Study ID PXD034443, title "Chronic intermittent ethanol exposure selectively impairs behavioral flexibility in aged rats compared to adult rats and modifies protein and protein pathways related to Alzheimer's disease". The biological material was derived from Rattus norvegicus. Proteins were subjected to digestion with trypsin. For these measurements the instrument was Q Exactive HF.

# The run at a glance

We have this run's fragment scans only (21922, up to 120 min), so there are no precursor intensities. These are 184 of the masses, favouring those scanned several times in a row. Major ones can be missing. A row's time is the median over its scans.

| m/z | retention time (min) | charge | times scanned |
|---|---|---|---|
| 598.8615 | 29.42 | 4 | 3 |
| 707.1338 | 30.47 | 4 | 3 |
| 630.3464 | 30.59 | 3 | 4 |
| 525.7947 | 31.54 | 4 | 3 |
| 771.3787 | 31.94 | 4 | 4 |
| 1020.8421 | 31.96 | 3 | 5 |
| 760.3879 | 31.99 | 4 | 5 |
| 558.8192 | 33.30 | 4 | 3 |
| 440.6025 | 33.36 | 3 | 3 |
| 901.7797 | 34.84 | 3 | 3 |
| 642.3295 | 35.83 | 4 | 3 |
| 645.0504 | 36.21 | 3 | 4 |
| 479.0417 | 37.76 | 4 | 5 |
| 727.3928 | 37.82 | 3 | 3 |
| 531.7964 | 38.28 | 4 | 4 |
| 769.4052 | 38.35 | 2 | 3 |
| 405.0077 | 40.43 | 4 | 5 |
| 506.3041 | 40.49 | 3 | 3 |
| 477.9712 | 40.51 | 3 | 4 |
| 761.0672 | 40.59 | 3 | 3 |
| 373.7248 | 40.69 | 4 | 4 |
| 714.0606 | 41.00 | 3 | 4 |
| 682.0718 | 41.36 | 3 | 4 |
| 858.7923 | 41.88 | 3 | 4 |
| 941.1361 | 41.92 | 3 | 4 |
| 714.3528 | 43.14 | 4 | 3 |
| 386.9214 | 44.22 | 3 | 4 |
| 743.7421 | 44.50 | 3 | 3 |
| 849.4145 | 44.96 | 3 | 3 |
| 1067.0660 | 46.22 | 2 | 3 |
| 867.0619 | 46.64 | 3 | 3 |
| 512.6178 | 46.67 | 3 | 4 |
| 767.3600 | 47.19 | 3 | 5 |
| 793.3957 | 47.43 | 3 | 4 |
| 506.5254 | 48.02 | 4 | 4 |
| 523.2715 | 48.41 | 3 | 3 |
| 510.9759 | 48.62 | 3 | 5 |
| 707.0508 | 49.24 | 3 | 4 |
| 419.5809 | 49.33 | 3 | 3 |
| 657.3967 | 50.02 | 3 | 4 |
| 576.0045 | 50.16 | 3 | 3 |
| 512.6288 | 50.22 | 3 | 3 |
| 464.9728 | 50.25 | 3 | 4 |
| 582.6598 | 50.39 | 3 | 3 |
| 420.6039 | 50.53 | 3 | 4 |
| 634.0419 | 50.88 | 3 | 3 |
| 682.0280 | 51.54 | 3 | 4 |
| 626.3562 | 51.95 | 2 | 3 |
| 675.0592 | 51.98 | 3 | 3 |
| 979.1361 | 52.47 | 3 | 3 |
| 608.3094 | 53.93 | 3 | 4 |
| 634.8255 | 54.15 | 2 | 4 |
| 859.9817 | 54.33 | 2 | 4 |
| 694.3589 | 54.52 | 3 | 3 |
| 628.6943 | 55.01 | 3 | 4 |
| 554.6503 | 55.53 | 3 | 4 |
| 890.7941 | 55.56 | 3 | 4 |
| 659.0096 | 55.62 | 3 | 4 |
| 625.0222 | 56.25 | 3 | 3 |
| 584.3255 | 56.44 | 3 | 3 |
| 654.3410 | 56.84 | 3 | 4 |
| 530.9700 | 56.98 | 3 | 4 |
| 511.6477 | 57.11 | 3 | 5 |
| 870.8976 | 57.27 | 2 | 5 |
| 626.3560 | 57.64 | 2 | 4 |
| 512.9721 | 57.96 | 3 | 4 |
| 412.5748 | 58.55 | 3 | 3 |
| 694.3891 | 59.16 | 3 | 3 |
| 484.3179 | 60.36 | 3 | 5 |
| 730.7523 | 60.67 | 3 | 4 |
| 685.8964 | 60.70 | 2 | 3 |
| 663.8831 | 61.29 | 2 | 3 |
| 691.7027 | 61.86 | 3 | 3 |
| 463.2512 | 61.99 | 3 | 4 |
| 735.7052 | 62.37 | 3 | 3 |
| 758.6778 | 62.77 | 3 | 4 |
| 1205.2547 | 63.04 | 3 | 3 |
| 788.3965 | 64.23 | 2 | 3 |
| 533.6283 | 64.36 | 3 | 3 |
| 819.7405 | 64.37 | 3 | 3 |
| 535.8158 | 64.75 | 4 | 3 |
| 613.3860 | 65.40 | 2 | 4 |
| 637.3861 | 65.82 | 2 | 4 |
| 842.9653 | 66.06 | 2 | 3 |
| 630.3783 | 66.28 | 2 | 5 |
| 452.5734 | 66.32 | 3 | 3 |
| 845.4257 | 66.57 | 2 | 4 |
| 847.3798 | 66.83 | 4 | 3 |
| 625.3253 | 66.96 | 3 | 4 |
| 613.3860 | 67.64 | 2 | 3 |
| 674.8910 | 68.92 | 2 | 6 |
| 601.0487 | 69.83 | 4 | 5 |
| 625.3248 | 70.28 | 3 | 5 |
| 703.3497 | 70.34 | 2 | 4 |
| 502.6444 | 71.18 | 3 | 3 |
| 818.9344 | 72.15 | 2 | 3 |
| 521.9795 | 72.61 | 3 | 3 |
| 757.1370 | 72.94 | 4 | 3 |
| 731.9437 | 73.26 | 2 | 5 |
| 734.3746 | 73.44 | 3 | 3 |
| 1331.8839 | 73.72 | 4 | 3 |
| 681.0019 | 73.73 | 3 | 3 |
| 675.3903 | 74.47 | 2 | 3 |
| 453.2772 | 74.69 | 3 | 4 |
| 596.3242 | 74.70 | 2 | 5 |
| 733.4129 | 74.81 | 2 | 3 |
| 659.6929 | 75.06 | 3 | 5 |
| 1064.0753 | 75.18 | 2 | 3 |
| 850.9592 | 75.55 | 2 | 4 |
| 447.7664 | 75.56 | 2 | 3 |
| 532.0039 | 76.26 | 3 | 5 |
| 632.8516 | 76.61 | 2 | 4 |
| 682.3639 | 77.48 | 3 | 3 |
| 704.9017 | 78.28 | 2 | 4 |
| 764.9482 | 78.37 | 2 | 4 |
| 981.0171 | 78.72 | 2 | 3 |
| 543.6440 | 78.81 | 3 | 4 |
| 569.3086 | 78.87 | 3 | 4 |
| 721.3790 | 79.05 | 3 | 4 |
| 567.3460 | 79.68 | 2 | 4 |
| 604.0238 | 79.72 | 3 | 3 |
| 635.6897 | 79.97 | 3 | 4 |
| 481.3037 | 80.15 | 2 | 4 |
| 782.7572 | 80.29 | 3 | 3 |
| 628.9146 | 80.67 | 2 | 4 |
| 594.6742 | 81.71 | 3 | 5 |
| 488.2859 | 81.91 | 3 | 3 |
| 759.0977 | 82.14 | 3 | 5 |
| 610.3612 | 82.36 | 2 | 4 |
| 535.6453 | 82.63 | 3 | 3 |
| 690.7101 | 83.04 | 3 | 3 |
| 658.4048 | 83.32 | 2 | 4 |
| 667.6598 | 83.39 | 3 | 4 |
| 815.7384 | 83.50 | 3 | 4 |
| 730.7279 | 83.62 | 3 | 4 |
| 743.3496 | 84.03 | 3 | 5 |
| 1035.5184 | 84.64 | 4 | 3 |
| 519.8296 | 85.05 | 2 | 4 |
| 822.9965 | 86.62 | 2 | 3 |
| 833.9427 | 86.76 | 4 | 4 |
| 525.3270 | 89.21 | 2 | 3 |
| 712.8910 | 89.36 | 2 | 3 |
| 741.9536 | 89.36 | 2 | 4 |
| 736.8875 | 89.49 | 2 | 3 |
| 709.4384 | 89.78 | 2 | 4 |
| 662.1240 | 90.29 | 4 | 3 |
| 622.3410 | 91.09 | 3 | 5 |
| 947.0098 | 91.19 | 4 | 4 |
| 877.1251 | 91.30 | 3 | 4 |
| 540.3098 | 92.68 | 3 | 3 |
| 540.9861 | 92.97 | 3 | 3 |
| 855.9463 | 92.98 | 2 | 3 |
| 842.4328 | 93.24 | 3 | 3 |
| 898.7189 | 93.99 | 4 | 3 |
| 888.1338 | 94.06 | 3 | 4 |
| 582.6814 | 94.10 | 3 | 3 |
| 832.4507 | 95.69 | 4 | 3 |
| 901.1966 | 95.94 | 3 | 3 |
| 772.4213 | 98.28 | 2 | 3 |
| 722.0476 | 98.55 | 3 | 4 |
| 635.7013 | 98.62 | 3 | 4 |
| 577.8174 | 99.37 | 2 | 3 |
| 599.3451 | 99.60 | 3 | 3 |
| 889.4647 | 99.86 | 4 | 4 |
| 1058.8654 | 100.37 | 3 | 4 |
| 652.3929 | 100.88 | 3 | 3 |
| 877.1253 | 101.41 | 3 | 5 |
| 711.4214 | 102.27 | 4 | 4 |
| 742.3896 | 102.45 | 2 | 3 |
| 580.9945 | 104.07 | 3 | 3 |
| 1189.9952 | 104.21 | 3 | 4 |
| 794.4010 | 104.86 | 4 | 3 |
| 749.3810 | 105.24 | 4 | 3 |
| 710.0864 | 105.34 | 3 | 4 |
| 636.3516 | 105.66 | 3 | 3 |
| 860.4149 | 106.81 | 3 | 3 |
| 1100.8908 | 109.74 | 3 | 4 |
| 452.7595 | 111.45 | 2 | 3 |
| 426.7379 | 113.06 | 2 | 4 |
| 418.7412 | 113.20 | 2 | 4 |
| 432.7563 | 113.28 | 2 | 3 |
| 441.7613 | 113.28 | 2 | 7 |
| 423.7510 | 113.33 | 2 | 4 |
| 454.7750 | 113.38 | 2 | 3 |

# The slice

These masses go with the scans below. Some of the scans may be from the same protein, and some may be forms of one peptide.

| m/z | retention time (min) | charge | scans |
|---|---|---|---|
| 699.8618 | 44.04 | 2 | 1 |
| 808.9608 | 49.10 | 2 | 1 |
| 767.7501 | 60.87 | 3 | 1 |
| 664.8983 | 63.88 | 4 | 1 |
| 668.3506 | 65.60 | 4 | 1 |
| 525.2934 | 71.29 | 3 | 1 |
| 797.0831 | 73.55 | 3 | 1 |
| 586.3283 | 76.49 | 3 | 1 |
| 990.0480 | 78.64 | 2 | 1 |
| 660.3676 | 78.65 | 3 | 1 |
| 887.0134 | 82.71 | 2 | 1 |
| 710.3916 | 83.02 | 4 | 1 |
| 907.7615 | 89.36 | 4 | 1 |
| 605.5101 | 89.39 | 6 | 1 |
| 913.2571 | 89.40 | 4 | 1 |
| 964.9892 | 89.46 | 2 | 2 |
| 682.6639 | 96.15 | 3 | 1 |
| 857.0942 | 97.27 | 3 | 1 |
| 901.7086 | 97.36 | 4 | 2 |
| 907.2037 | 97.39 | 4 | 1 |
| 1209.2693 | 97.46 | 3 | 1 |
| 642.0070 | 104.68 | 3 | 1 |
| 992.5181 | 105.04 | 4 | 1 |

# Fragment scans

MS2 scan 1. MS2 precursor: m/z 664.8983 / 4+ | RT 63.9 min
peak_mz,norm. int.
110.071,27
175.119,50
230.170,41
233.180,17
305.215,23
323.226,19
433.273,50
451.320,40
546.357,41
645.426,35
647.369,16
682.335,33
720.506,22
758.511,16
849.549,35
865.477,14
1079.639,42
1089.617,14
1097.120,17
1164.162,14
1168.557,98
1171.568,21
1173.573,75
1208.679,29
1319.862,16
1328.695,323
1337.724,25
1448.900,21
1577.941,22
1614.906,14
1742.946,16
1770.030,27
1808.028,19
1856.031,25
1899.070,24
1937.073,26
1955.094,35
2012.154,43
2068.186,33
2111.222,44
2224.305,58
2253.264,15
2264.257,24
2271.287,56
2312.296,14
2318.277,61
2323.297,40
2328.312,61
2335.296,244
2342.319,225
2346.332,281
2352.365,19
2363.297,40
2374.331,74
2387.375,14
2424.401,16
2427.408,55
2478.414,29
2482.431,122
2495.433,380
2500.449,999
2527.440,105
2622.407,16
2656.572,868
Interpreted peaks:
- y1, 175.119
- cleaved tag, 305.215
- b1, 433.273
- b2, 546.357
- b3, 645.426
- y3, 720.506
- b4, 758.511
- y4, 849.549
- y6, 1079.639
- y7, 1208.679
- b6, 1319.862
- y8, 1337.724
- b7, 1448.900
- b8, 1577.941
- y9, 1770.030
- b10, 1808.028
- y10, 1899.070
- b11, 1937.073
- y11, 2012.154
- y12, 2111.222
- y13, 2224.305
- parent, 2656.572
Proposed sequence: [+304.2071]-QIVLEK[+304.2071]EETEELK[+304.2071]R
Est. probability: 0.90
Also possible: none in contention
Source protein: X-ray repair cross-complementing protein 6 (G22p1, Q8VIB1)

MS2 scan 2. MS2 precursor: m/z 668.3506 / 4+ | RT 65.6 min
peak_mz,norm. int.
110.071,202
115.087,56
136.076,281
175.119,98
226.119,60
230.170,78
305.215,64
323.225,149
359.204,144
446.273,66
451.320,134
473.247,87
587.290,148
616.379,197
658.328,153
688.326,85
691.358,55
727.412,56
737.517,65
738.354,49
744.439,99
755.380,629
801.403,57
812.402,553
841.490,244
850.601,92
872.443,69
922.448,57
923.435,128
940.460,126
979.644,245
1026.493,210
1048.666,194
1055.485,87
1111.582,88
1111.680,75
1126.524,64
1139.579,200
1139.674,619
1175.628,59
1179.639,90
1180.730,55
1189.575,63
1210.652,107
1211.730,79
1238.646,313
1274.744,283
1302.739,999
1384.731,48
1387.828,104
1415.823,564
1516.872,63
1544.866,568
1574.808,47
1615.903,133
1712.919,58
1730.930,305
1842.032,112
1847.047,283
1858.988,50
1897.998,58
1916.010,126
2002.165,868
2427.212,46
Interpreted peaks:
- imm Y, 136.076
- y1, 175.119
- int GPA, 226.119
- cleaved tag, 305.215
- y3, 359.204
- y4, 473.247
- y5, 587.290
- y6, 658.328
- b1, 737.517
- y7-NH3, 738.354
- y7, 755.380
- y8, 812.402
- b2, 850.601
- y9-H2O, 922.448
- y9-NH3, 923.435
- y9, 940.460
- b3, 979.644
- y10, 1055.485
- a4, 1111.680
- y11, 1126.524
- b4, 1139.674
- a5, 1274.744
- b5, 1302.739
- a6, 1387.828
- b6, 1415.823
- a7, 1516.872
- b7, 1544.866
- b8, 1615.903
- b9-H2O, 1712.919
- b9, 1730.930
- b10, 1858.988
- b11-H2O, 1897.998
- b11, 1916.010
Proposed sequence: [+304.2071]-K[+304.2071]IEC[+57.0215]YLEADQGPANNPSR
Est. probability: 0.99
Also possible: none in contention
Source protein: Centrosomal protein of 41 kDa (Cep41, Q4KM37)

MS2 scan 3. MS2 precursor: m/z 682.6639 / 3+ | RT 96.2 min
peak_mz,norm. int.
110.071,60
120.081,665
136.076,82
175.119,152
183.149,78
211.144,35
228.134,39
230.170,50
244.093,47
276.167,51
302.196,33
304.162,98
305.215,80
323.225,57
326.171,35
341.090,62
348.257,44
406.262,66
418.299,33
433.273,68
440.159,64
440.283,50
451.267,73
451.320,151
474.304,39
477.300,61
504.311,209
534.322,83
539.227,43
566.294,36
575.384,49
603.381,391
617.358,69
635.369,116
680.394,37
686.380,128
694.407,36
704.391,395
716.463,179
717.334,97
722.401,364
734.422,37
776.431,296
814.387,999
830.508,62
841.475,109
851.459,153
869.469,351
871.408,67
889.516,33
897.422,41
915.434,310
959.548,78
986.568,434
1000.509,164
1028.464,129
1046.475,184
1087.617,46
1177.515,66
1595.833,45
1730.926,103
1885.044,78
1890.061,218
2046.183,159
Interpreted peaks:
- imm F, 120.081
- imm Y, 136.076
- y1, 175.119
- y2, 276.167
- cleaved tag, 305.215
- int PY[+79.9663], 341.090
- b1, 406.262
- int PY[+79.9663]V, 440.159
- y4, 474.304
- b2, 477.300
- b3, 534.322
- int PY[+79.9663]VV, 539.227
- b4-H2O, 617.358
- b4, 635.369
- a5, 694.407
- b5-H2O, 704.391
- y5, 717.334
- b5, 722.401
- y6, 814.387
- a6, 841.475
- b6-H2O, 851.459
- b6, 869.469
- y7-H2O, 897.422
- y7, 915.434
- b7, 1000.509
- y8-H2O, 1028.464
- y8, 1046.475
- y9, 1177.515
Proposed sequence: [+304.2071]-TAGTSFMMTPY[+79.9663]VVTR
Est. probability: 0.99
Also possible: none in contention
Source protein: Mitogen-activated protein kinase 8 (Mapk8, P49185) (or a close relative)

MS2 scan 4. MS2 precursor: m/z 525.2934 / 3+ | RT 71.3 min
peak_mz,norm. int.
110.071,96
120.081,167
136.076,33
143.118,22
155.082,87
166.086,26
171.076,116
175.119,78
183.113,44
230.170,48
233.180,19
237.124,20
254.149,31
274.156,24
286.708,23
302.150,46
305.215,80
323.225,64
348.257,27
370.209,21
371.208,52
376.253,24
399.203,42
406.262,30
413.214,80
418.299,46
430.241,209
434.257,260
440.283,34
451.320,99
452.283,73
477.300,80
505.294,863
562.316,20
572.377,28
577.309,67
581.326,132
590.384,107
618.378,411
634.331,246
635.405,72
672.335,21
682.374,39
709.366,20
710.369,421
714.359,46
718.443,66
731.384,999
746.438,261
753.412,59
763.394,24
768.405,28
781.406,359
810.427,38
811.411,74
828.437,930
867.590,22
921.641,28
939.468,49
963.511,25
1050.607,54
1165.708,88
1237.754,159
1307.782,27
Interpreted peaks:
- imm F, 120.081
- int PG, 155.082
- y1, 175.119
- int PGF, 302.150
- cleaved tag, 305.215
- int PPGF, 399.203
- a1, 406.262
- y4-NH3, 413.214
- y4, 430.241
- b1, 434.257
- a2, 477.300
- b2, 505.294
- y5, 577.309
- a3, 590.384
- b3, 618.378
- y6, 634.331
- y7-NH3, 714.359
- a4, 718.443
- y7, 731.384
- b4, 746.438
- y8-H2O, 810.427
- y8-NH3, 811.411
- y8, 828.437
- y9-NH3, 939.468
Proposed sequence: [+304.2071]-EALQPPGFPSAR
Est. probability: 0.99
Also possible: none in contention
Source protein: Importin-13 (Ipo13, Q9JM04)

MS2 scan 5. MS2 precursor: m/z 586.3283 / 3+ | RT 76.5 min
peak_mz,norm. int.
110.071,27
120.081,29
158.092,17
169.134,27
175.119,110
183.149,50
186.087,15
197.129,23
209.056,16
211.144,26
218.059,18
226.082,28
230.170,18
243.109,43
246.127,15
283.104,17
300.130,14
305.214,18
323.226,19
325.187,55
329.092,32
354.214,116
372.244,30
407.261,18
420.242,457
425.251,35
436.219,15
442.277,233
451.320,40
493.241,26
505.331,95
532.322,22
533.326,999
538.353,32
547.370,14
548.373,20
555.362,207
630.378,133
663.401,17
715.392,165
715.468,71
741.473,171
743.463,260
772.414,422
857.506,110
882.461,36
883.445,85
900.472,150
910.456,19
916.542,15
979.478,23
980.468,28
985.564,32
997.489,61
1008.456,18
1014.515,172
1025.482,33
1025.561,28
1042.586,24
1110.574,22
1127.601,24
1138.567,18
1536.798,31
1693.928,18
Interpreted peaks:
- y1-NH3, 158.092
- int PV-CO, 169.134
- y1, 175.119
- int IP-CO, 183.149
- int QG, 186.087
- int PV, 197.129
- int IP, 211.144
- int GC[+57.0215], 218.059
- int NQ, 243.109
- int NQG, 300.130
- cleaved tag, 305.214
- int PLN, 325.187
- y3-NH3, 354.214
- b1, 420.242
- y4-NH3, 425.251
- y4, 442.277
- a2, 505.331
- b2, 533.326
- y5, 555.362
- b3, 630.378
- y6, 715.392
- a4, 715.468
- b4, 743.463
- y7, 772.414
- b5, 857.506
- y8-NH3, 883.445
- y8, 900.472
- b6, 985.564
- y9-NH3, 997.489
- y9, 1014.515
- b7-NH3, 1025.561
- b7, 1042.586
- y10-NH3, 1110.574
- y10, 1127.601
Proposed sequence: [+304.2071]-DIPLNQGC[+57.0215]LAPVR
Est. probability: 0.99
Also possible: none in contention
Source protein: 5-oxoprolinase (Oplah, P97608)

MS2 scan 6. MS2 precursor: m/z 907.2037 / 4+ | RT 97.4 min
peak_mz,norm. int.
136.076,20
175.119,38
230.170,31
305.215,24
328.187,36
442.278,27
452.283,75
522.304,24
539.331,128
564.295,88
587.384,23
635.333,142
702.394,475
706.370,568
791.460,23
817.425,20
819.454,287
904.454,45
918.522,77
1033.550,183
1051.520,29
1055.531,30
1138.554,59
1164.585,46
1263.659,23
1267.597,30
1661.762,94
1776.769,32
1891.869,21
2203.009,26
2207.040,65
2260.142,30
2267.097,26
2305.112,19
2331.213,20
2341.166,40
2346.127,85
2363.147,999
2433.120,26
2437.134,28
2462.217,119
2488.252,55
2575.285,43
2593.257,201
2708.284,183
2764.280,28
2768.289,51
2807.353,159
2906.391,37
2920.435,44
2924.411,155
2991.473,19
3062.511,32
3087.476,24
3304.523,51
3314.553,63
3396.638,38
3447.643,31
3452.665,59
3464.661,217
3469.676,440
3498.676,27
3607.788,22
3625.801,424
Interpreted peaks: nothing assigned
Proposed sequence: no confident match

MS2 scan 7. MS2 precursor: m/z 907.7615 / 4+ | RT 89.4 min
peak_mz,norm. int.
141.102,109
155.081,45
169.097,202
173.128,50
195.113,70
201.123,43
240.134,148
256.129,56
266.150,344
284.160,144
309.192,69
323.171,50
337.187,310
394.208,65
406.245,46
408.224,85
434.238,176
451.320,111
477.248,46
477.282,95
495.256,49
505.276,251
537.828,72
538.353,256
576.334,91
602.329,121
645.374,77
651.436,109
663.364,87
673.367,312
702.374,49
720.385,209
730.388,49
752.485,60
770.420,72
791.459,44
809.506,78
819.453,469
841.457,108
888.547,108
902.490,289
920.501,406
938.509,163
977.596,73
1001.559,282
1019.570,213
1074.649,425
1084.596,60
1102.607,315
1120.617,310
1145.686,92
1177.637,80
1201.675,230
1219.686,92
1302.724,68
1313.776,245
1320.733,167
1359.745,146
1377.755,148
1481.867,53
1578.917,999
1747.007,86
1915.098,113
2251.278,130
Interpreted peaks:
- int PA-CO, 141.102
- int GP, 155.081
- int PA, 169.097
- int VT-CO, 173.128
- int PP, 195.113
- int VT, 201.123
- int PAA, 240.134
- int TGP, 256.129
- int PPA, 266.150
- int GPPA, 323.171
- int PPAA, 337.187
- int PAAPA, 408.224
- int PPAAP, 434.238
- y1, 451.320
- int PPAAPA, 505.276
- y8²⁺, 537.828
- y2, 538.353
- b3, 576.334
- y3, 651.436
- b4, 663.364
- b5-H2O, 702.374
- b5, 720.385
- y4, 752.485
- a6, 791.459
- y5, 809.506
- b6, 819.453
- y6-H2O, 888.547
- b7-H2O, 902.490
- b7, 920.501
- y7, 977.596
- b8-H2O, 1001.559
- b8, 1019.570
- y8, 1074.649
- b9-H2O, 1102.607
- b9, 1120.617
- y9, 1145.686
- b10-H2O, 1201.675
- b10, 1219.686
- b11-H2O, 1302.724
- y11, 1313.776
- b11, 1320.733
- b12-H2O, 1359.745
- b12, 1377.755
- y13, 1481.867
- y14, 1578.917
- y16, 1747.007
- y18, 1915.098
- y22, 2251.278
Proposed sequence: [+304.2071]-EAASGVTVTVTGPPAAPAPAPPAPAAPAPGTLSK[+304.2071]
Est. probability: 0.99
Also possible: none in contention
Source protein: Voltage-dependent calcium channel gamma-8 subunit (Cacng8, Q8VHW5)

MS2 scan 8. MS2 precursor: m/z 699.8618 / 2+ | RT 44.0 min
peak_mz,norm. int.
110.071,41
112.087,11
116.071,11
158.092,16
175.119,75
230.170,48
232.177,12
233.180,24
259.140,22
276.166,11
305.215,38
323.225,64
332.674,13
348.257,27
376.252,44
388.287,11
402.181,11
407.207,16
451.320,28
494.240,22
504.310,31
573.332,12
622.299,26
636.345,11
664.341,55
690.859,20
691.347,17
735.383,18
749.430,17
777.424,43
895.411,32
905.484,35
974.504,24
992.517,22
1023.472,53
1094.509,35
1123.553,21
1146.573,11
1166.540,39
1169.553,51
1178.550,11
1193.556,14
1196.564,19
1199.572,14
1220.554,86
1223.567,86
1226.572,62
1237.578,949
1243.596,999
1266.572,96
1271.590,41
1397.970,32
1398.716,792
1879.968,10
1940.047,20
Interpreted peaks:
- imm R-NH3, 112.087
- y1-NH3, 158.092
- y1, 175.119
- y2-NH3, 259.140
- y2, 276.166
- cleaved tag, 305.215
- a1, 348.257
- b1, 376.252
- y3, 407.207
- y4, 494.240
- b2, 504.310
- y5, 622.299
- a3, 636.345
- b3, 664.341
- parent-H2O²⁺, 690.859
- parent-NH3²⁺, 691.347
- y6, 735.383
- a4, 749.430
- b4, 777.424
- y7, 895.411
- b5, 905.484
- b6-H2O, 974.504
- b6, 992.517
- y8, 1023.472
- b7, 1123.553
- parent, 1398.716
Proposed sequence: [+304.2071]-AQC[+57.0215]IQSMTR
Est. probability: 0.90
Also possible: none in contention
Source protein: Septin-4 (Septin4, A0A096MJN4)

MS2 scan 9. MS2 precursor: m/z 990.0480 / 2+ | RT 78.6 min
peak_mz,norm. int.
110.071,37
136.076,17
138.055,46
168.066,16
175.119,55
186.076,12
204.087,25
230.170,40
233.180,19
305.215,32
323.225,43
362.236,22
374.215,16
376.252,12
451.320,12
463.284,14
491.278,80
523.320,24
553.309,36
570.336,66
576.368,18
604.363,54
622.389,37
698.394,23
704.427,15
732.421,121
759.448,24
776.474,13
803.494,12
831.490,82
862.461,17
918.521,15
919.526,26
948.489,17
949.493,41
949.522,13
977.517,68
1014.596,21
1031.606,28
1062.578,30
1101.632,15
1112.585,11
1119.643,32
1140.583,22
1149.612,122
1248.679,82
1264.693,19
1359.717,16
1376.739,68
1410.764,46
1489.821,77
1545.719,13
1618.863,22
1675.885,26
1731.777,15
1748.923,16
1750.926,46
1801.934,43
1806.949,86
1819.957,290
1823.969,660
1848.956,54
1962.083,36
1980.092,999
Interpreted peaks:
- imm Y, 136.076
- y1, 175.119
- cleaved tag, 305.215
- b1, 362.236
- y3, 374.215
- a2, 463.284
- b2, 491.278
- y5-NH3, 553.309
- y5, 570.336
- a3, 576.368
- b3, 604.363
- y6, 698.394
- a4, 704.427
- b4, 732.421
- a5, 803.494
- b5, 831.490
- b6, 918.521
- y8, 948.489
- b7, 1031.606
Proposed sequence: [+304.2071]-GELQVSLSYQPVAQR
Est. probability: 0.99
Also possible: none in contention
Source protein: Synaptotagmin-11 (Syt11, O08835)

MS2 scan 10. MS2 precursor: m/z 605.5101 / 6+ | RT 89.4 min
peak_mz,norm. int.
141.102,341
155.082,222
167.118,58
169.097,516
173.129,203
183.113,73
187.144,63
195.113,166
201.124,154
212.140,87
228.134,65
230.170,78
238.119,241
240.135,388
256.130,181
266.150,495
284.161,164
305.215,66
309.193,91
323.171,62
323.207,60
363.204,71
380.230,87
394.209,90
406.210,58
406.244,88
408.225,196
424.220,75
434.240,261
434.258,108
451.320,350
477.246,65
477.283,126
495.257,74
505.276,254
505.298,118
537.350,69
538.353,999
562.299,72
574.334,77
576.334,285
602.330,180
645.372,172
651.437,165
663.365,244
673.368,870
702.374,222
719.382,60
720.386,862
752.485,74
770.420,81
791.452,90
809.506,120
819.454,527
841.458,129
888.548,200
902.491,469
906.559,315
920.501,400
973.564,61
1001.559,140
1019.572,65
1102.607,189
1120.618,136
The same neutral mass as scan 7, in a different charge state and at about the same time. The peaks in common include scan 7's b7, b8, b9, y1, y2, y3, y4 and y5.
Interpreted peaks:
- int PA-CO, 141.102
- int GP, 155.082
- int PP-CO, 167.118
- int PA, 169.097
- int VT-CO, 173.129
- int VT-H2O, 183.113
- int PP, 195.113
- int VT, 201.124
- int TGP-H2O, 238.119
- int PAA, 240.135
- int TGP, 256.130
- int PPA, 266.150
- cleaved tag, 305.215
- int GPPA, 323.171
- int PAPP, 363.204
- int PAAPA, 408.225
- int PAPGT, 424.220
- int PPAAP, 434.240
- b1, 434.258
- y1, 451.320
- int PPAAPA, 505.276
- b2, 505.298
- y2, 538.353
- b3, 576.334
- y3, 651.437
- b4, 663.365
- b5-H2O, 702.374
- b5, 720.386
- y4, 752.485
- y5, 809.506
- b6, 819.454
- y6-H2O, 888.548
- b7-H2O, 902.491
- y6, 906.559
- b7, 920.501
- b8-H2O, 1001.559
- b8, 1019.572
- b9-H2O, 1102.607
- b9, 1120.618
Proposed sequence: [+304.2071]-EAASGVTVTVTGPPAAPAPAPPAPAAPAPGTLSK[+304.2071]
Est. probability: 0.90
Also possible: none in contention
Source protein: Voltage-dependent calcium channel gamma-8 subunit (Cacng8, Q8VHW5)

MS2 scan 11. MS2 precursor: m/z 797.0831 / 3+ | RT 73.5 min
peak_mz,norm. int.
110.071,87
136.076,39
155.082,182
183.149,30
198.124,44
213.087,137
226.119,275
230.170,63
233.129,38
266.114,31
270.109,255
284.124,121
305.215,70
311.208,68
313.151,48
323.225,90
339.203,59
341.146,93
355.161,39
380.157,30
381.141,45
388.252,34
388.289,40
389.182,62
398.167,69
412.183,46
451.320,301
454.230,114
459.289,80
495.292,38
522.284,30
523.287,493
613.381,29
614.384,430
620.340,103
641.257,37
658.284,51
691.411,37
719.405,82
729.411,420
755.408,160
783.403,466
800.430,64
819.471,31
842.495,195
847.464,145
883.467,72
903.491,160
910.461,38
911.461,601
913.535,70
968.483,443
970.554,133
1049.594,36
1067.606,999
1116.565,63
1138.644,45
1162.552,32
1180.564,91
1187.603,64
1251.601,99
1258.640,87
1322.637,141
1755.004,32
Interpreted peaks:
- imm Y, 136.076
- int GP, 155.082
- int PD, 213.087
- int APG, 226.119
- int GPD, 270.109
- int PDA, 284.124
- cleaved tag, 305.215
- int PGAL, 339.203
- int GPDA, 341.146
- int PDAA, 355.161
- int PYQ, 389.182
- int QGPD, 398.167
- y1, 451.320
- int PGALD, 454.230
- b2-CH4SO, 459.289
- a2, 495.292
- b2, 523.287
- y2, 614.384
- b3, 620.340
- int PYQGPD, 658.284
- b4-CH4SO, 719.405
- y3, 729.411
- a4, 755.408
- b4, 783.403
- y4, 842.495
- b5-CH4SO, 847.464
- a5, 883.467
- b5, 911.461
- y5, 913.535
- b6, 968.483
- y6, 970.554
- y7-H2O, 1049.594
- y7, 1067.606
- b8-CH4SO, 1116.565
- y8, 1138.644
- b8-H2O, 1162.552
- b8, 1180.564
- b9-CH4SO, 1187.603
- b9, 1251.601
- b10-CH4SO, 1258.640
- b10, 1322.637
Proposed sequence: [+304.2071]-M[+15.9949]APYQGPDAAPGALDYK[+304.2071]
Est. probability: 0.99
Also possible: none in contention
Source protein: Alpha-actinin-4 (Actn4, Q9QXQ0)

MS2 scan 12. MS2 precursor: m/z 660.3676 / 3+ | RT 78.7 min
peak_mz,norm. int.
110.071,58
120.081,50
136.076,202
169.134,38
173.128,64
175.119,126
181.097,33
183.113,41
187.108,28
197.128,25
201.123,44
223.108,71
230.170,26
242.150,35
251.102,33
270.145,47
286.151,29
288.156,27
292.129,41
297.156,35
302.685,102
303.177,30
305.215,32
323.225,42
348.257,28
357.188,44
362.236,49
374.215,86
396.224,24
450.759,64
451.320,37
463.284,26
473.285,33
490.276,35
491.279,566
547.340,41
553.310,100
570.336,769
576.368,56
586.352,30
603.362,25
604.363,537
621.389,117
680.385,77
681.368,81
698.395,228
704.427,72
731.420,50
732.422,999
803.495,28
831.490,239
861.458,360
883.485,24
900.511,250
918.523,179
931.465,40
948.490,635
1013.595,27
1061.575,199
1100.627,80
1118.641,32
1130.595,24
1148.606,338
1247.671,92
The same neutral mass as scan 9, at another charge and at about the same time. The peaks in common include scan 9's b4, b5, b6, y1, y3, y5, y6 and y8.
Interpreted peaks:
- imm Y, 136.076
- int PV-CO, 169.134
- int SL-CO, 173.128
- y1, 175.119
- int SL-H2O, 183.113
- int VS, 187.108
- int PV, 197.128
- int SL, 201.123
- int SY-CO, 223.108
- int LQ, 242.150
- int SY, 251.102
- int SLS-H2O, 270.145
- y2-NH3, 286.151
- int SLS, 288.156
- int YQ, 292.129
- y2, 303.177
- cleaved tag, 305.215
- y3-NH3, 357.188
- b1, 362.236
- y3, 374.215
- int QPVA, 396.224
- a2, 463.284
- y4, 473.285
- b2, 491.279
- y5-NH3, 553.310
- y5, 570.336
- a3, 576.368
- b3-H2O, 586.352
- b3, 604.363
- y6-NH3, 681.368
- y6, 698.395
- a4, 704.427
- b4, 732.422
- a5, 803.495
- b5, 831.490
- y7, 861.458
- b6-H2O, 900.511
- b6, 918.523
- y8-NH3, 931.465
- y8, 948.490
- b7-H2O, 1013.595
- y9, 1061.575
- b8-H2O, 1100.627
- b8, 1118.641
- y10-H2O, 1130.595
- y10, 1148.606
- y11, 1247.671
Proposed sequence: [+304.2071]-GELQVSLSYQPVAQR
Est. probability: 0.99
Also possible: none in contention
Source protein: Synaptotagmin-11 (Syt11, O08835)

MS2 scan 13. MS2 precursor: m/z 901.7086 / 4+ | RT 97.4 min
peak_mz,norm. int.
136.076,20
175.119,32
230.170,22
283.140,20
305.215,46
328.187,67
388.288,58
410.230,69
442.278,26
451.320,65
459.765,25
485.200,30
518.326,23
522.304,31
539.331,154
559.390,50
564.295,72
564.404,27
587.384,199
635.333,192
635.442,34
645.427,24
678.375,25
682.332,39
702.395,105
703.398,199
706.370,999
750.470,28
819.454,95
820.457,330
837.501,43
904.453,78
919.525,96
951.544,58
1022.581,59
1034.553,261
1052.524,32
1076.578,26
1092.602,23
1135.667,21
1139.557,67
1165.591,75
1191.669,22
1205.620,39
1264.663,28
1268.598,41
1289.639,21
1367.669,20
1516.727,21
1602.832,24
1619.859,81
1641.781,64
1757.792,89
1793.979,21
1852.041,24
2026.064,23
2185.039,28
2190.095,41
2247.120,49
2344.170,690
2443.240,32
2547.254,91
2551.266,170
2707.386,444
Interpreted peaks:
- imm Y, 136.076
- y1, 175.119
- cleaved tag, 305.215
- int IVD, 328.187
- y4, 442.278
- y5-NH3, 522.304
- y5, 539.331
- b3, 564.295
- int PGK[+304.2071], 587.384
- b4, 635.333
- a5, 678.375
- y6, 702.395
- b5, 706.370
- b6, 819.454
- y8, 904.453
- y26³⁺, 1052.524
Proposed sequence: [+304.2071]-SGDAAIVDMVPGK[+304.2071]PMC[+57.0215]VESFSDYPPLGR
Est. probability: 0.90
Also possible: none in contention
Source protein: Elongation factor 1-alpha 1 (Eef1a1, P62630)

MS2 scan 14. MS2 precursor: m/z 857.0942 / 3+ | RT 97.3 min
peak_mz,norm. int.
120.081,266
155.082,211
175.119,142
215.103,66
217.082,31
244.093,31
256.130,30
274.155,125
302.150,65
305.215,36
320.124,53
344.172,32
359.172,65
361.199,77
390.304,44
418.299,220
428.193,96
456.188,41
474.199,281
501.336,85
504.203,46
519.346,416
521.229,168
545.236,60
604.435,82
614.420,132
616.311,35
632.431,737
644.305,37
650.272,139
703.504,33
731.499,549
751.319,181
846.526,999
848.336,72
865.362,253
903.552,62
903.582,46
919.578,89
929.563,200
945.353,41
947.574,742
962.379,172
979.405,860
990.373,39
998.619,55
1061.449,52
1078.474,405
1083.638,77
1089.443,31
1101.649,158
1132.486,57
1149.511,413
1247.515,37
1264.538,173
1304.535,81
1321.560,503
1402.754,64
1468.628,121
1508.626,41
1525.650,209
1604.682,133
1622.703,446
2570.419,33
Interpreted peaks:
- imm F, 120.081
- int PG, 155.082
- y1, 175.119
- int VD, 215.103
- int DT, 217.082
- int GDA, 244.093
- int TPG, 256.130
- int PGF, 302.150
- cleaved tag, 305.215
- int FGD, 320.124
- y2-NH3, 344.172
- int PGFG, 359.172
- y2, 361.199
- a1, 390.304
- b1, 418.299
- int PGFGD, 474.199
- b2-H2O, 501.336
- y3-NH3, 504.203
- b2, 519.346
- y3, 521.229
- int PGFGDA, 545.236
- a3, 604.435
- b3-H2O, 614.420
- b3, 632.431
- y4, 650.272
- a4, 703.504
- b4, 731.499
- y5, 751.319
- b5, 846.526
- y6-NH3, 848.336
- y6, 865.362
- a6, 919.578
- b6-H2O, 929.563
- b6, 947.574
- y7-NH3, 962.379
- y7, 979.405
- y8-NH3, 1061.449
- y8, 1078.474
- b8-H2O, 1083.638
- b8, 1101.649
- y9-NH3, 1132.486
- y9, 1149.511
- y10-NH3, 1247.515
- y10, 1264.538
- y11-NH3, 1304.535
- y11, 1321.560
- b11-H2O, 1402.754
- y12, 1468.628
- y13-NH3, 1508.626
- y13, 1525.650
- y14-H2O, 1604.682
- y14, 1622.703
Proposed sequence: [+304.2071]-LTIVDTPGFGDAVNNTEC[+57.0215]WR
Est. probability: 0.99
Also possible: none in contention
Source protein: Septin-4 (Septin4, A0A096MJN4)

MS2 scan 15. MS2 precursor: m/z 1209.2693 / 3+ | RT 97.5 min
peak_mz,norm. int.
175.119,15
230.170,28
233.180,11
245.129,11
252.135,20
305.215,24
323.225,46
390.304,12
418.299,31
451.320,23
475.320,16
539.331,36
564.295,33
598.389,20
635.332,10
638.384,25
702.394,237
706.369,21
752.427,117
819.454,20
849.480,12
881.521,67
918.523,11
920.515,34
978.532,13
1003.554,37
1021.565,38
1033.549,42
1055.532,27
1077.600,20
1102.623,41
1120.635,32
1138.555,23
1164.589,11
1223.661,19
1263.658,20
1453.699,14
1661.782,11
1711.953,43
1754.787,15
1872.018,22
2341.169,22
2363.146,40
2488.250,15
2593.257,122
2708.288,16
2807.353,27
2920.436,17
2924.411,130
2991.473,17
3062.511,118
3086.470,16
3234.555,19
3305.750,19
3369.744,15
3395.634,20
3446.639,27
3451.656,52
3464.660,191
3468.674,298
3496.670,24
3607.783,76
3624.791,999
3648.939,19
Interpreted peaks: nothing assigned
Proposed sequence: not identified

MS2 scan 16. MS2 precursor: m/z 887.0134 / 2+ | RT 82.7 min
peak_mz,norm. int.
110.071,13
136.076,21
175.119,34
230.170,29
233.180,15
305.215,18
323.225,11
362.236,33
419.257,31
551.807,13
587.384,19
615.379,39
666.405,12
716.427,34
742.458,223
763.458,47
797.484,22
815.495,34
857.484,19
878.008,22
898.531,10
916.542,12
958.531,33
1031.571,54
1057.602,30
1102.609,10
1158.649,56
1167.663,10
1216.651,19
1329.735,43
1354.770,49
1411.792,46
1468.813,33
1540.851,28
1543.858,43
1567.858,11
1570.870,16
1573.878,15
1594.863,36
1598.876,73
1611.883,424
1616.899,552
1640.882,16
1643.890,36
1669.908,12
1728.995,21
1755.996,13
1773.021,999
Interpreted peaks:
- y1, 175.119
- cleaved tag, 305.215
- b1, 362.236
- b2, 419.257
- a4, 587.384
- b4, 615.379
- b5, 716.427
- y7, 742.458
- b6-H2O, 797.484
- b6, 815.495
- y8, 857.484
- parent-H2O²⁺, 878.008
- b7-H2O, 898.531
- b7, 916.542
- y9, 958.531
- b8, 1031.571
- y10, 1057.602
- b9, 1102.609
- y11, 1158.649
- b10, 1216.651
- b11, 1329.735
- y13, 1354.770
- y14, 1411.792
- parent, 1773.021
Proposed sequence: [+304.2071]-GGPVTVTDANLVLGR
Est. probability: 0.99
Also possible: none in contention
Source protein: 5-oxoprolinase (Oplah, P97608)

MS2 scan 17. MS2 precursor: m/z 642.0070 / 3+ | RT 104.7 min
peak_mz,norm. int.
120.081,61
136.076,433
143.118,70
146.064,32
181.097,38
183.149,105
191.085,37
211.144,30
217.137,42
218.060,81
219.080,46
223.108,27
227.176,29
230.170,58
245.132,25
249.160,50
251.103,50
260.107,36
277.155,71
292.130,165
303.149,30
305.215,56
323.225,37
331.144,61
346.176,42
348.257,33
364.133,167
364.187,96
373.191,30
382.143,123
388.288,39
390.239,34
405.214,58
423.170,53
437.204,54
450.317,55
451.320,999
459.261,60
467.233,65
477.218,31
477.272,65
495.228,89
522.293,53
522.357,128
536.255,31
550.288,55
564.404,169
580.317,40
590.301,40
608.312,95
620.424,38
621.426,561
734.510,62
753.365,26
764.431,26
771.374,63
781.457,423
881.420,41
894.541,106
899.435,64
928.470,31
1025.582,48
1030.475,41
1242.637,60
Interpreted peaks:
- imm Y, 136.076
- a2, 191.085
- int ML-CO, 217.137
- int C[+57.0215]G, 218.060
- b2, 219.080
- int SY-CO, 223.108
- int LL, 227.176
- int ML, 245.132
- int YL-CO, 249.160
- int SY, 251.103
- int QM, 260.107
- int YL, 277.155
- int YQ, 292.130
- cleaved tag, 305.215
- int LC[+57.0215]G, 331.144
- int SYL-H2O, 346.176
- b3-H2O, 364.133
- int SYL, 364.187
- int QML, 373.191
- b3, 382.143
- int YLL, 390.239
- int LYQ, 405.214
- int YQM, 423.170
- y1, 451.320
- a4, 467.233
- b4-H2O, 477.218
- int SYLL, 477.272
- b4, 495.228
- int LYQM, 536.255
- y2, 564.404
- a5, 580.317
- b5-H2O, 590.301
- b5, 608.312
- y3, 621.426
- b6-H2O, 753.365
- y4-NH3, 764.431
- b6, 771.374
- y4, 781.457
- b7-H2O, 881.420
- y5, 894.541
- b7, 899.435
- y6, 1025.582
- b8, 1030.475
Proposed sequence: MSYLLYQMLC[+57.0215]GIK[+304.2071]
Est. probability: 0.99
Also possible: none in contention
Source protein: Mitogen-activated protein kinase 8 (Mapk8, P49185) (or a close relative)

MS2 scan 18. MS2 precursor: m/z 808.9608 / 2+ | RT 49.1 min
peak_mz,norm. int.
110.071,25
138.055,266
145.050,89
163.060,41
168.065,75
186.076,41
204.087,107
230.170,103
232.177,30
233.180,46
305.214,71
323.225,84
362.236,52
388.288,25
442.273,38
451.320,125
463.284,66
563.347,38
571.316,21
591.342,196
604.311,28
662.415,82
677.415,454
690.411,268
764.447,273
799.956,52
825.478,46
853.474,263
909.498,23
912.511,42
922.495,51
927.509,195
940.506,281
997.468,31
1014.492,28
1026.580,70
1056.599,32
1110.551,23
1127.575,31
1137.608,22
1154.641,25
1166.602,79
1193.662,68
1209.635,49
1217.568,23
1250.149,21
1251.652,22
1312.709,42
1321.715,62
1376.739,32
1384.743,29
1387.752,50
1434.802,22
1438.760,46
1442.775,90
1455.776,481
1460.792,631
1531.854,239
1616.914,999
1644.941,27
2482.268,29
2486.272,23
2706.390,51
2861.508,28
Interpreted peaks:
- cleaved tag, 305.214
- b1, 362.236
- y1, 451.320
- b2, 463.284
- a3, 563.347
- b3, 591.342
- a4, 662.415
- y3, 677.415
- b4, 690.411
- y4, 764.447
- parent-H2O²⁺, 799.956
- a5, 825.478
- b5, 853.474
- y5-H2O, 909.498
- a6, 912.511
- b6-H2O, 922.495
- y5, 927.509
- b6, 940.506
- y6, 1026.580
- y7-NH3, 1137.608
- y7, 1154.641
- b8, 1166.602
- parent, 1616.914
Proposed sequence: [+304.2071]-GTQVYSPEK[+304.2071]
Est. probability: 0.99
Also possible: none in contention
Source protein: U5 small nuclear ribonucleoprotein 200 kDa helicase (Snrnp200, F1LNJ2)

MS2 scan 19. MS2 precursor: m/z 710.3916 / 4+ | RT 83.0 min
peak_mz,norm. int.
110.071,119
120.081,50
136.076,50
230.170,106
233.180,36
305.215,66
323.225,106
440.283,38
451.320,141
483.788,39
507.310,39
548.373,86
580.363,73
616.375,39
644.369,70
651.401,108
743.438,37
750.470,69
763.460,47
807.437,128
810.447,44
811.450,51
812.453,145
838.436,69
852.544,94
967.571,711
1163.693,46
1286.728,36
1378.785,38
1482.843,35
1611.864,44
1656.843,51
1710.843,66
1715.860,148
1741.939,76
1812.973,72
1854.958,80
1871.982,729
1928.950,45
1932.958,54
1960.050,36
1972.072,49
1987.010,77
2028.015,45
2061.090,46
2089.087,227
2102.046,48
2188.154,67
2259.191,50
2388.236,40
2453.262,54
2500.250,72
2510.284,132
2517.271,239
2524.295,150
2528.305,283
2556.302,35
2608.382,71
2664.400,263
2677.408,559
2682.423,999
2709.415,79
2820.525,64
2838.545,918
Interpreted peaks: nothing assigned
Proposed sequence: unidentified

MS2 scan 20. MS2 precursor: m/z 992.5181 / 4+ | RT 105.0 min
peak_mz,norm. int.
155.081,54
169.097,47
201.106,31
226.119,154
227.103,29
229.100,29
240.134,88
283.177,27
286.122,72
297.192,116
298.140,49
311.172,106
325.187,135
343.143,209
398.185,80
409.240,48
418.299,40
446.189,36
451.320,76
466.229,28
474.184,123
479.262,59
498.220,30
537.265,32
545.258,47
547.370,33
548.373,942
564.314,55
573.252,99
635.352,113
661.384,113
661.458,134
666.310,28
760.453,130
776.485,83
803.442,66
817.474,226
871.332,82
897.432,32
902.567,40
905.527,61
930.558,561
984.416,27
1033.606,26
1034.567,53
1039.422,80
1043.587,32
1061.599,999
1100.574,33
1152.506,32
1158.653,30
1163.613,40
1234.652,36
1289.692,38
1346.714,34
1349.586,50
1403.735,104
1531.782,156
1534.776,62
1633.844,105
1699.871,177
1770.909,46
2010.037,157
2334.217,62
Interpreted peaks:
- int PG, 155.081
- int PA, 169.097
- int MP-CO, 201.106
- int PGA, 226.119
- int PE, 227.103
- int MP, 229.100
- int PAA, 240.134
- int PMG, 286.122
- int APE, 298.140
- int PAAA, 311.172
- int VPGA, 325.187
- int PMGG, 343.143
- b1, 418.299
- y1, 451.320
- int PAPEA, 466.229
- int PMGGM, 474.184
- int PAAAPA, 479.262
- int PEAAE, 498.220
- int PAPEAA, 537.265
- y2, 548.373
- int PMGGMV, 573.252
- b3, 661.384
- y3, 661.458
- b4, 760.453
- y4, 776.485
- b5, 817.474
- a6, 902.567
- y5, 905.527
- b6, 930.558
- a7, 1033.606
- y6, 1034.567
- b7-H2O, 1043.587
- b7, 1061.599
- b8, 1158.653
- y7, 1163.613
- y8, 1234.652
- b9, 1289.692
- b10, 1346.714
- b11, 1403.735
- y11, 1531.782
- b12, 1534.776
- b13, 1633.844
- y13, 1699.871
- y14, 1770.909
- y17, 2010.037
- y21, 2334.217
Proposed sequence: [+304.2071]-IQDVGLMPMGGMVPGAVPAAAPAPEAAEEEDLPK[+304.2071]
Est. probability: 0.99
Also possible: none in contention
Source protein: Large ribosomal subunit protein bL12m (Mrpl12, D3ZXF9)

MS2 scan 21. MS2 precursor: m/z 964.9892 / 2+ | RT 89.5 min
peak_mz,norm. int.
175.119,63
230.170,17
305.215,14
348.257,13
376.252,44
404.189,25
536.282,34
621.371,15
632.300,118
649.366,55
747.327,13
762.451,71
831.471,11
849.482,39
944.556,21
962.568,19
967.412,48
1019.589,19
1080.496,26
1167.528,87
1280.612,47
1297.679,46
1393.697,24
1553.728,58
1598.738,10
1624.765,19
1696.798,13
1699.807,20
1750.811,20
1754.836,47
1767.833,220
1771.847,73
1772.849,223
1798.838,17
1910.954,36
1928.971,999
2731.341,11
Interpreted peaks:
- y1, 175.119
- cleaved tag, 305.215
- a1, 348.257
- b1, 376.252
- y3, 404.189
- b2, 536.282
- a3, 621.371
- y5, 632.300
- b3, 649.366
- y6, 747.327
- b4, 762.451
- b5-H2O, 831.471
- b5, 849.482
- b6-H2O, 944.556
- b6, 962.568
- y8, 967.412
- b7, 1019.589
- y9, 1080.496
- y10, 1167.528
- y11, 1280.612
- b9, 1297.679
- y12, 1393.697
- y13, 1553.728
- parent, 1928.971
Proposed sequence: [+304.2071]-AC[+57.0215]LISLGYDVENDR
Est. probability: 0.99
Also possible: none in contention
Source protein: Alpha-actinin-4 (Actn4, Q9QXQ0)

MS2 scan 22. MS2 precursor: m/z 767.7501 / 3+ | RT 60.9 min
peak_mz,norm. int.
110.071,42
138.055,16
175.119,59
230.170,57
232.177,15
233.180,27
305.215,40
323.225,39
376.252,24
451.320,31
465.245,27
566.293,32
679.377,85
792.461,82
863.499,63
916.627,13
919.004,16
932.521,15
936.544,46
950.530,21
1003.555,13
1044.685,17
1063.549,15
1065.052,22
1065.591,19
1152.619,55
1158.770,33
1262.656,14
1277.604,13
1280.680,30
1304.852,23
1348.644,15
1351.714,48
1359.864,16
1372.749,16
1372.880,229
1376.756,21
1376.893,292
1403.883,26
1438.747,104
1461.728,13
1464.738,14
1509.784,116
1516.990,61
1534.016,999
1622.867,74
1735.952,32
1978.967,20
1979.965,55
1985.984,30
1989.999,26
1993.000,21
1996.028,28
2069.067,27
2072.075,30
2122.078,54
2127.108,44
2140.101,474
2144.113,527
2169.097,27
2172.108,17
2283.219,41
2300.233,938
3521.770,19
Interpreted peaks:
- y1, 175.119
- cleaved tag, 305.215
- b1, 465.245
- b2, 566.293
- b3, 679.377
- b4, 792.461
- b5, 863.499
- y14²⁺, 919.004
- b6-H2O, 932.521
- y5, 936.544
- b6, 950.530
- b7-H2O, 1003.555
- y6, 1065.591
- y7, 1152.619
- y8-H2O, 1262.656
- y8, 1280.680
- y9, 1351.714
- y10, 1438.747
- y11, 1509.784
- y12, 1622.867
- y13, 1735.952
- b14, 2127.108
Proposed sequence: [+304.2071]-C[+57.0215]TLLASAQSEAEK[+304.2071]ER
Est. probability: 0.99
Also possible: none in contention
Source protein: U5 small nuclear ribonucleoprotein 200 kDa helicase (Snrnp200, F1LNJ2)

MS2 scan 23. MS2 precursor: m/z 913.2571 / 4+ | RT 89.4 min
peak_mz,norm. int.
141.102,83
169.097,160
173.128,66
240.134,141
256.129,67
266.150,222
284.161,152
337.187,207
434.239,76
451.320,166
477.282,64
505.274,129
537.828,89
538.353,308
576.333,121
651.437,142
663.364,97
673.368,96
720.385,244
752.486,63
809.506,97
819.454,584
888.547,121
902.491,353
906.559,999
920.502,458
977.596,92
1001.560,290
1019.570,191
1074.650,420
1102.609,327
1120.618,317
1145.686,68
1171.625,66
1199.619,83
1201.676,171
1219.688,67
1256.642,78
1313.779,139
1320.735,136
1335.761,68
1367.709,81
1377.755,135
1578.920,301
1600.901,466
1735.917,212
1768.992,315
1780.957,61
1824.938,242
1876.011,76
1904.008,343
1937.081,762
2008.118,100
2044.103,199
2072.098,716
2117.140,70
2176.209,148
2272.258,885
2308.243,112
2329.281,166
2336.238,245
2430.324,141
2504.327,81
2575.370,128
Interpreted peaks: nothing assigned
Proposed sequence: no reliable match

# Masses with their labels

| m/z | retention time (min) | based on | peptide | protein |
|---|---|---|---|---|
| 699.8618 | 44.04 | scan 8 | [+304.2071]-AQC[+57.0215]IQSMTR | Septin4 |
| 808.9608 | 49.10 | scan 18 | [+304.2071]-GTQVYSPEK[+304.2071] | Snrnp200 |
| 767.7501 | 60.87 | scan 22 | [+304.2071]-C[+57.0215]TLLASAQSEAEK[+304.2071]ER | Snrnp200 |
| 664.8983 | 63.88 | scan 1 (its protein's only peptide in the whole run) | [+304.2071]-QIVLEK[+304.2071]EETEELK[+304.2071]R | G22p1 (rests on one peptide) |
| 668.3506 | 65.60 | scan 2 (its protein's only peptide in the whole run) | [+304.2071]-K[+304.2071]IEC[+57.0215]YLEADQGPANNPSR | Cep41 (rests on one peptide) |
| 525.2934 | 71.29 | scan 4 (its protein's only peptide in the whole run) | [+304.2071]-EALQPPGFPSAR | Ipo13 (rests on one peptide) |
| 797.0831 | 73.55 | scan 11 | [+304.2071]-M[+15.9949]APYQGPDAAPGALDYK[+304.2071] | Actn4 |
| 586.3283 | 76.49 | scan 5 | [+304.2071]-DIPLNQGC[+57.0215]LAPVR | Oplah |
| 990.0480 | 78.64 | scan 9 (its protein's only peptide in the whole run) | [+304.2071]-GELQVSLSYQPVAQR | Syt11 (rests on one peptide) |
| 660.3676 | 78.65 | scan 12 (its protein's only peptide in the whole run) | [+304.2071]-GELQVSLSYQPVAQR | Syt11 (rests on one peptide) |
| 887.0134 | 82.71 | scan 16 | [+304.2071]-GGPVTVTDANLVLGR | Oplah |
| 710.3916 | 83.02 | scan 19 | unlabelled | - |
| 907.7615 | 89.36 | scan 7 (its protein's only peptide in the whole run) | [+304.2071]-EAASGVTVTVTGPPAAPAPAPPAPAAPAPGTLSK[+304.2071] | Cacng8 (rests on one peptide) |
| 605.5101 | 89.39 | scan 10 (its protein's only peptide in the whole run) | [+304.2071]-EAASGVTVTVTGPPAAPAPAPPAPAAPAPGTLSK[+304.2071] | Cacng8 (rests on one peptide) |
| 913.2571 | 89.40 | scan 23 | unlabelled | - |
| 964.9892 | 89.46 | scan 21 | [+304.2071]-AC[+57.0215]LISLGYDVENDR | Actn4 |
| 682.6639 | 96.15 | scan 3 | [+304.2071]-TAGTSFMMTPY[+79.9663]VVTR | Mapk8 (or a close relative) |
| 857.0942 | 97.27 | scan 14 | [+304.2071]-LTIVDTPGFGDAVNNTEC[+57.0215]WR | Septin4 |
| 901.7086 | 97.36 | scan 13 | [+304.2071]-SGDAAIVDMVPGK[+304.2071]PMC[+57.0215]VESFSDYPPLGR | Eef1a1 |
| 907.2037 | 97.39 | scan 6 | unlabelled | - |
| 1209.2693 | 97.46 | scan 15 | unlabelled | - |
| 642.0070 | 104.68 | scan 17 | MSYLLYQMLC[+57.0215]GIK[+304.2071] | Mapk8 (or a close relative) |
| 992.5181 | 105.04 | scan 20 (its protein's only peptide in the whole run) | [+304.2071]-IQDVGLMPMGGMVPGAVPAAAPAPEAAEEEDLPK[+304.2071] | Mrpl12 (rests on one peptide) |

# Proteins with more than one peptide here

- Scans 3 and 17: 2 peptides of Mitogen-activated protein kinase 8 (Mapk8, P49185). These scans cover residues 128-140 and 175-189 of its 411 residues. Each could also come from a close relative.
- Scans 5 and 16: 2 peptides of 5-oxoprolinase (Oplah, P97608). These scans cover residues 386-400 and 1046-1058 of its 1288 residues.
- Scans 8 and 14: 2 peptides of Septin-4 (Septin4, A0A096MJN4). These scans cover residues 185-204 and 390-398 of its 459 residues.
- Scans 11 and 21: 2 peptides of Alpha-actinin-4 (Actn4, Q9QXQ0). These scans cover residues 792-805 and 883-899 of its 911 residues.
- Scans 18 and 22: 2 peptides of U5 small nuclear ribonucleoprotein 200 kDa helicase (Snrnp200, F1LNJ2). These scans cover residues 331-345 and 830-838 of its 2139 residues.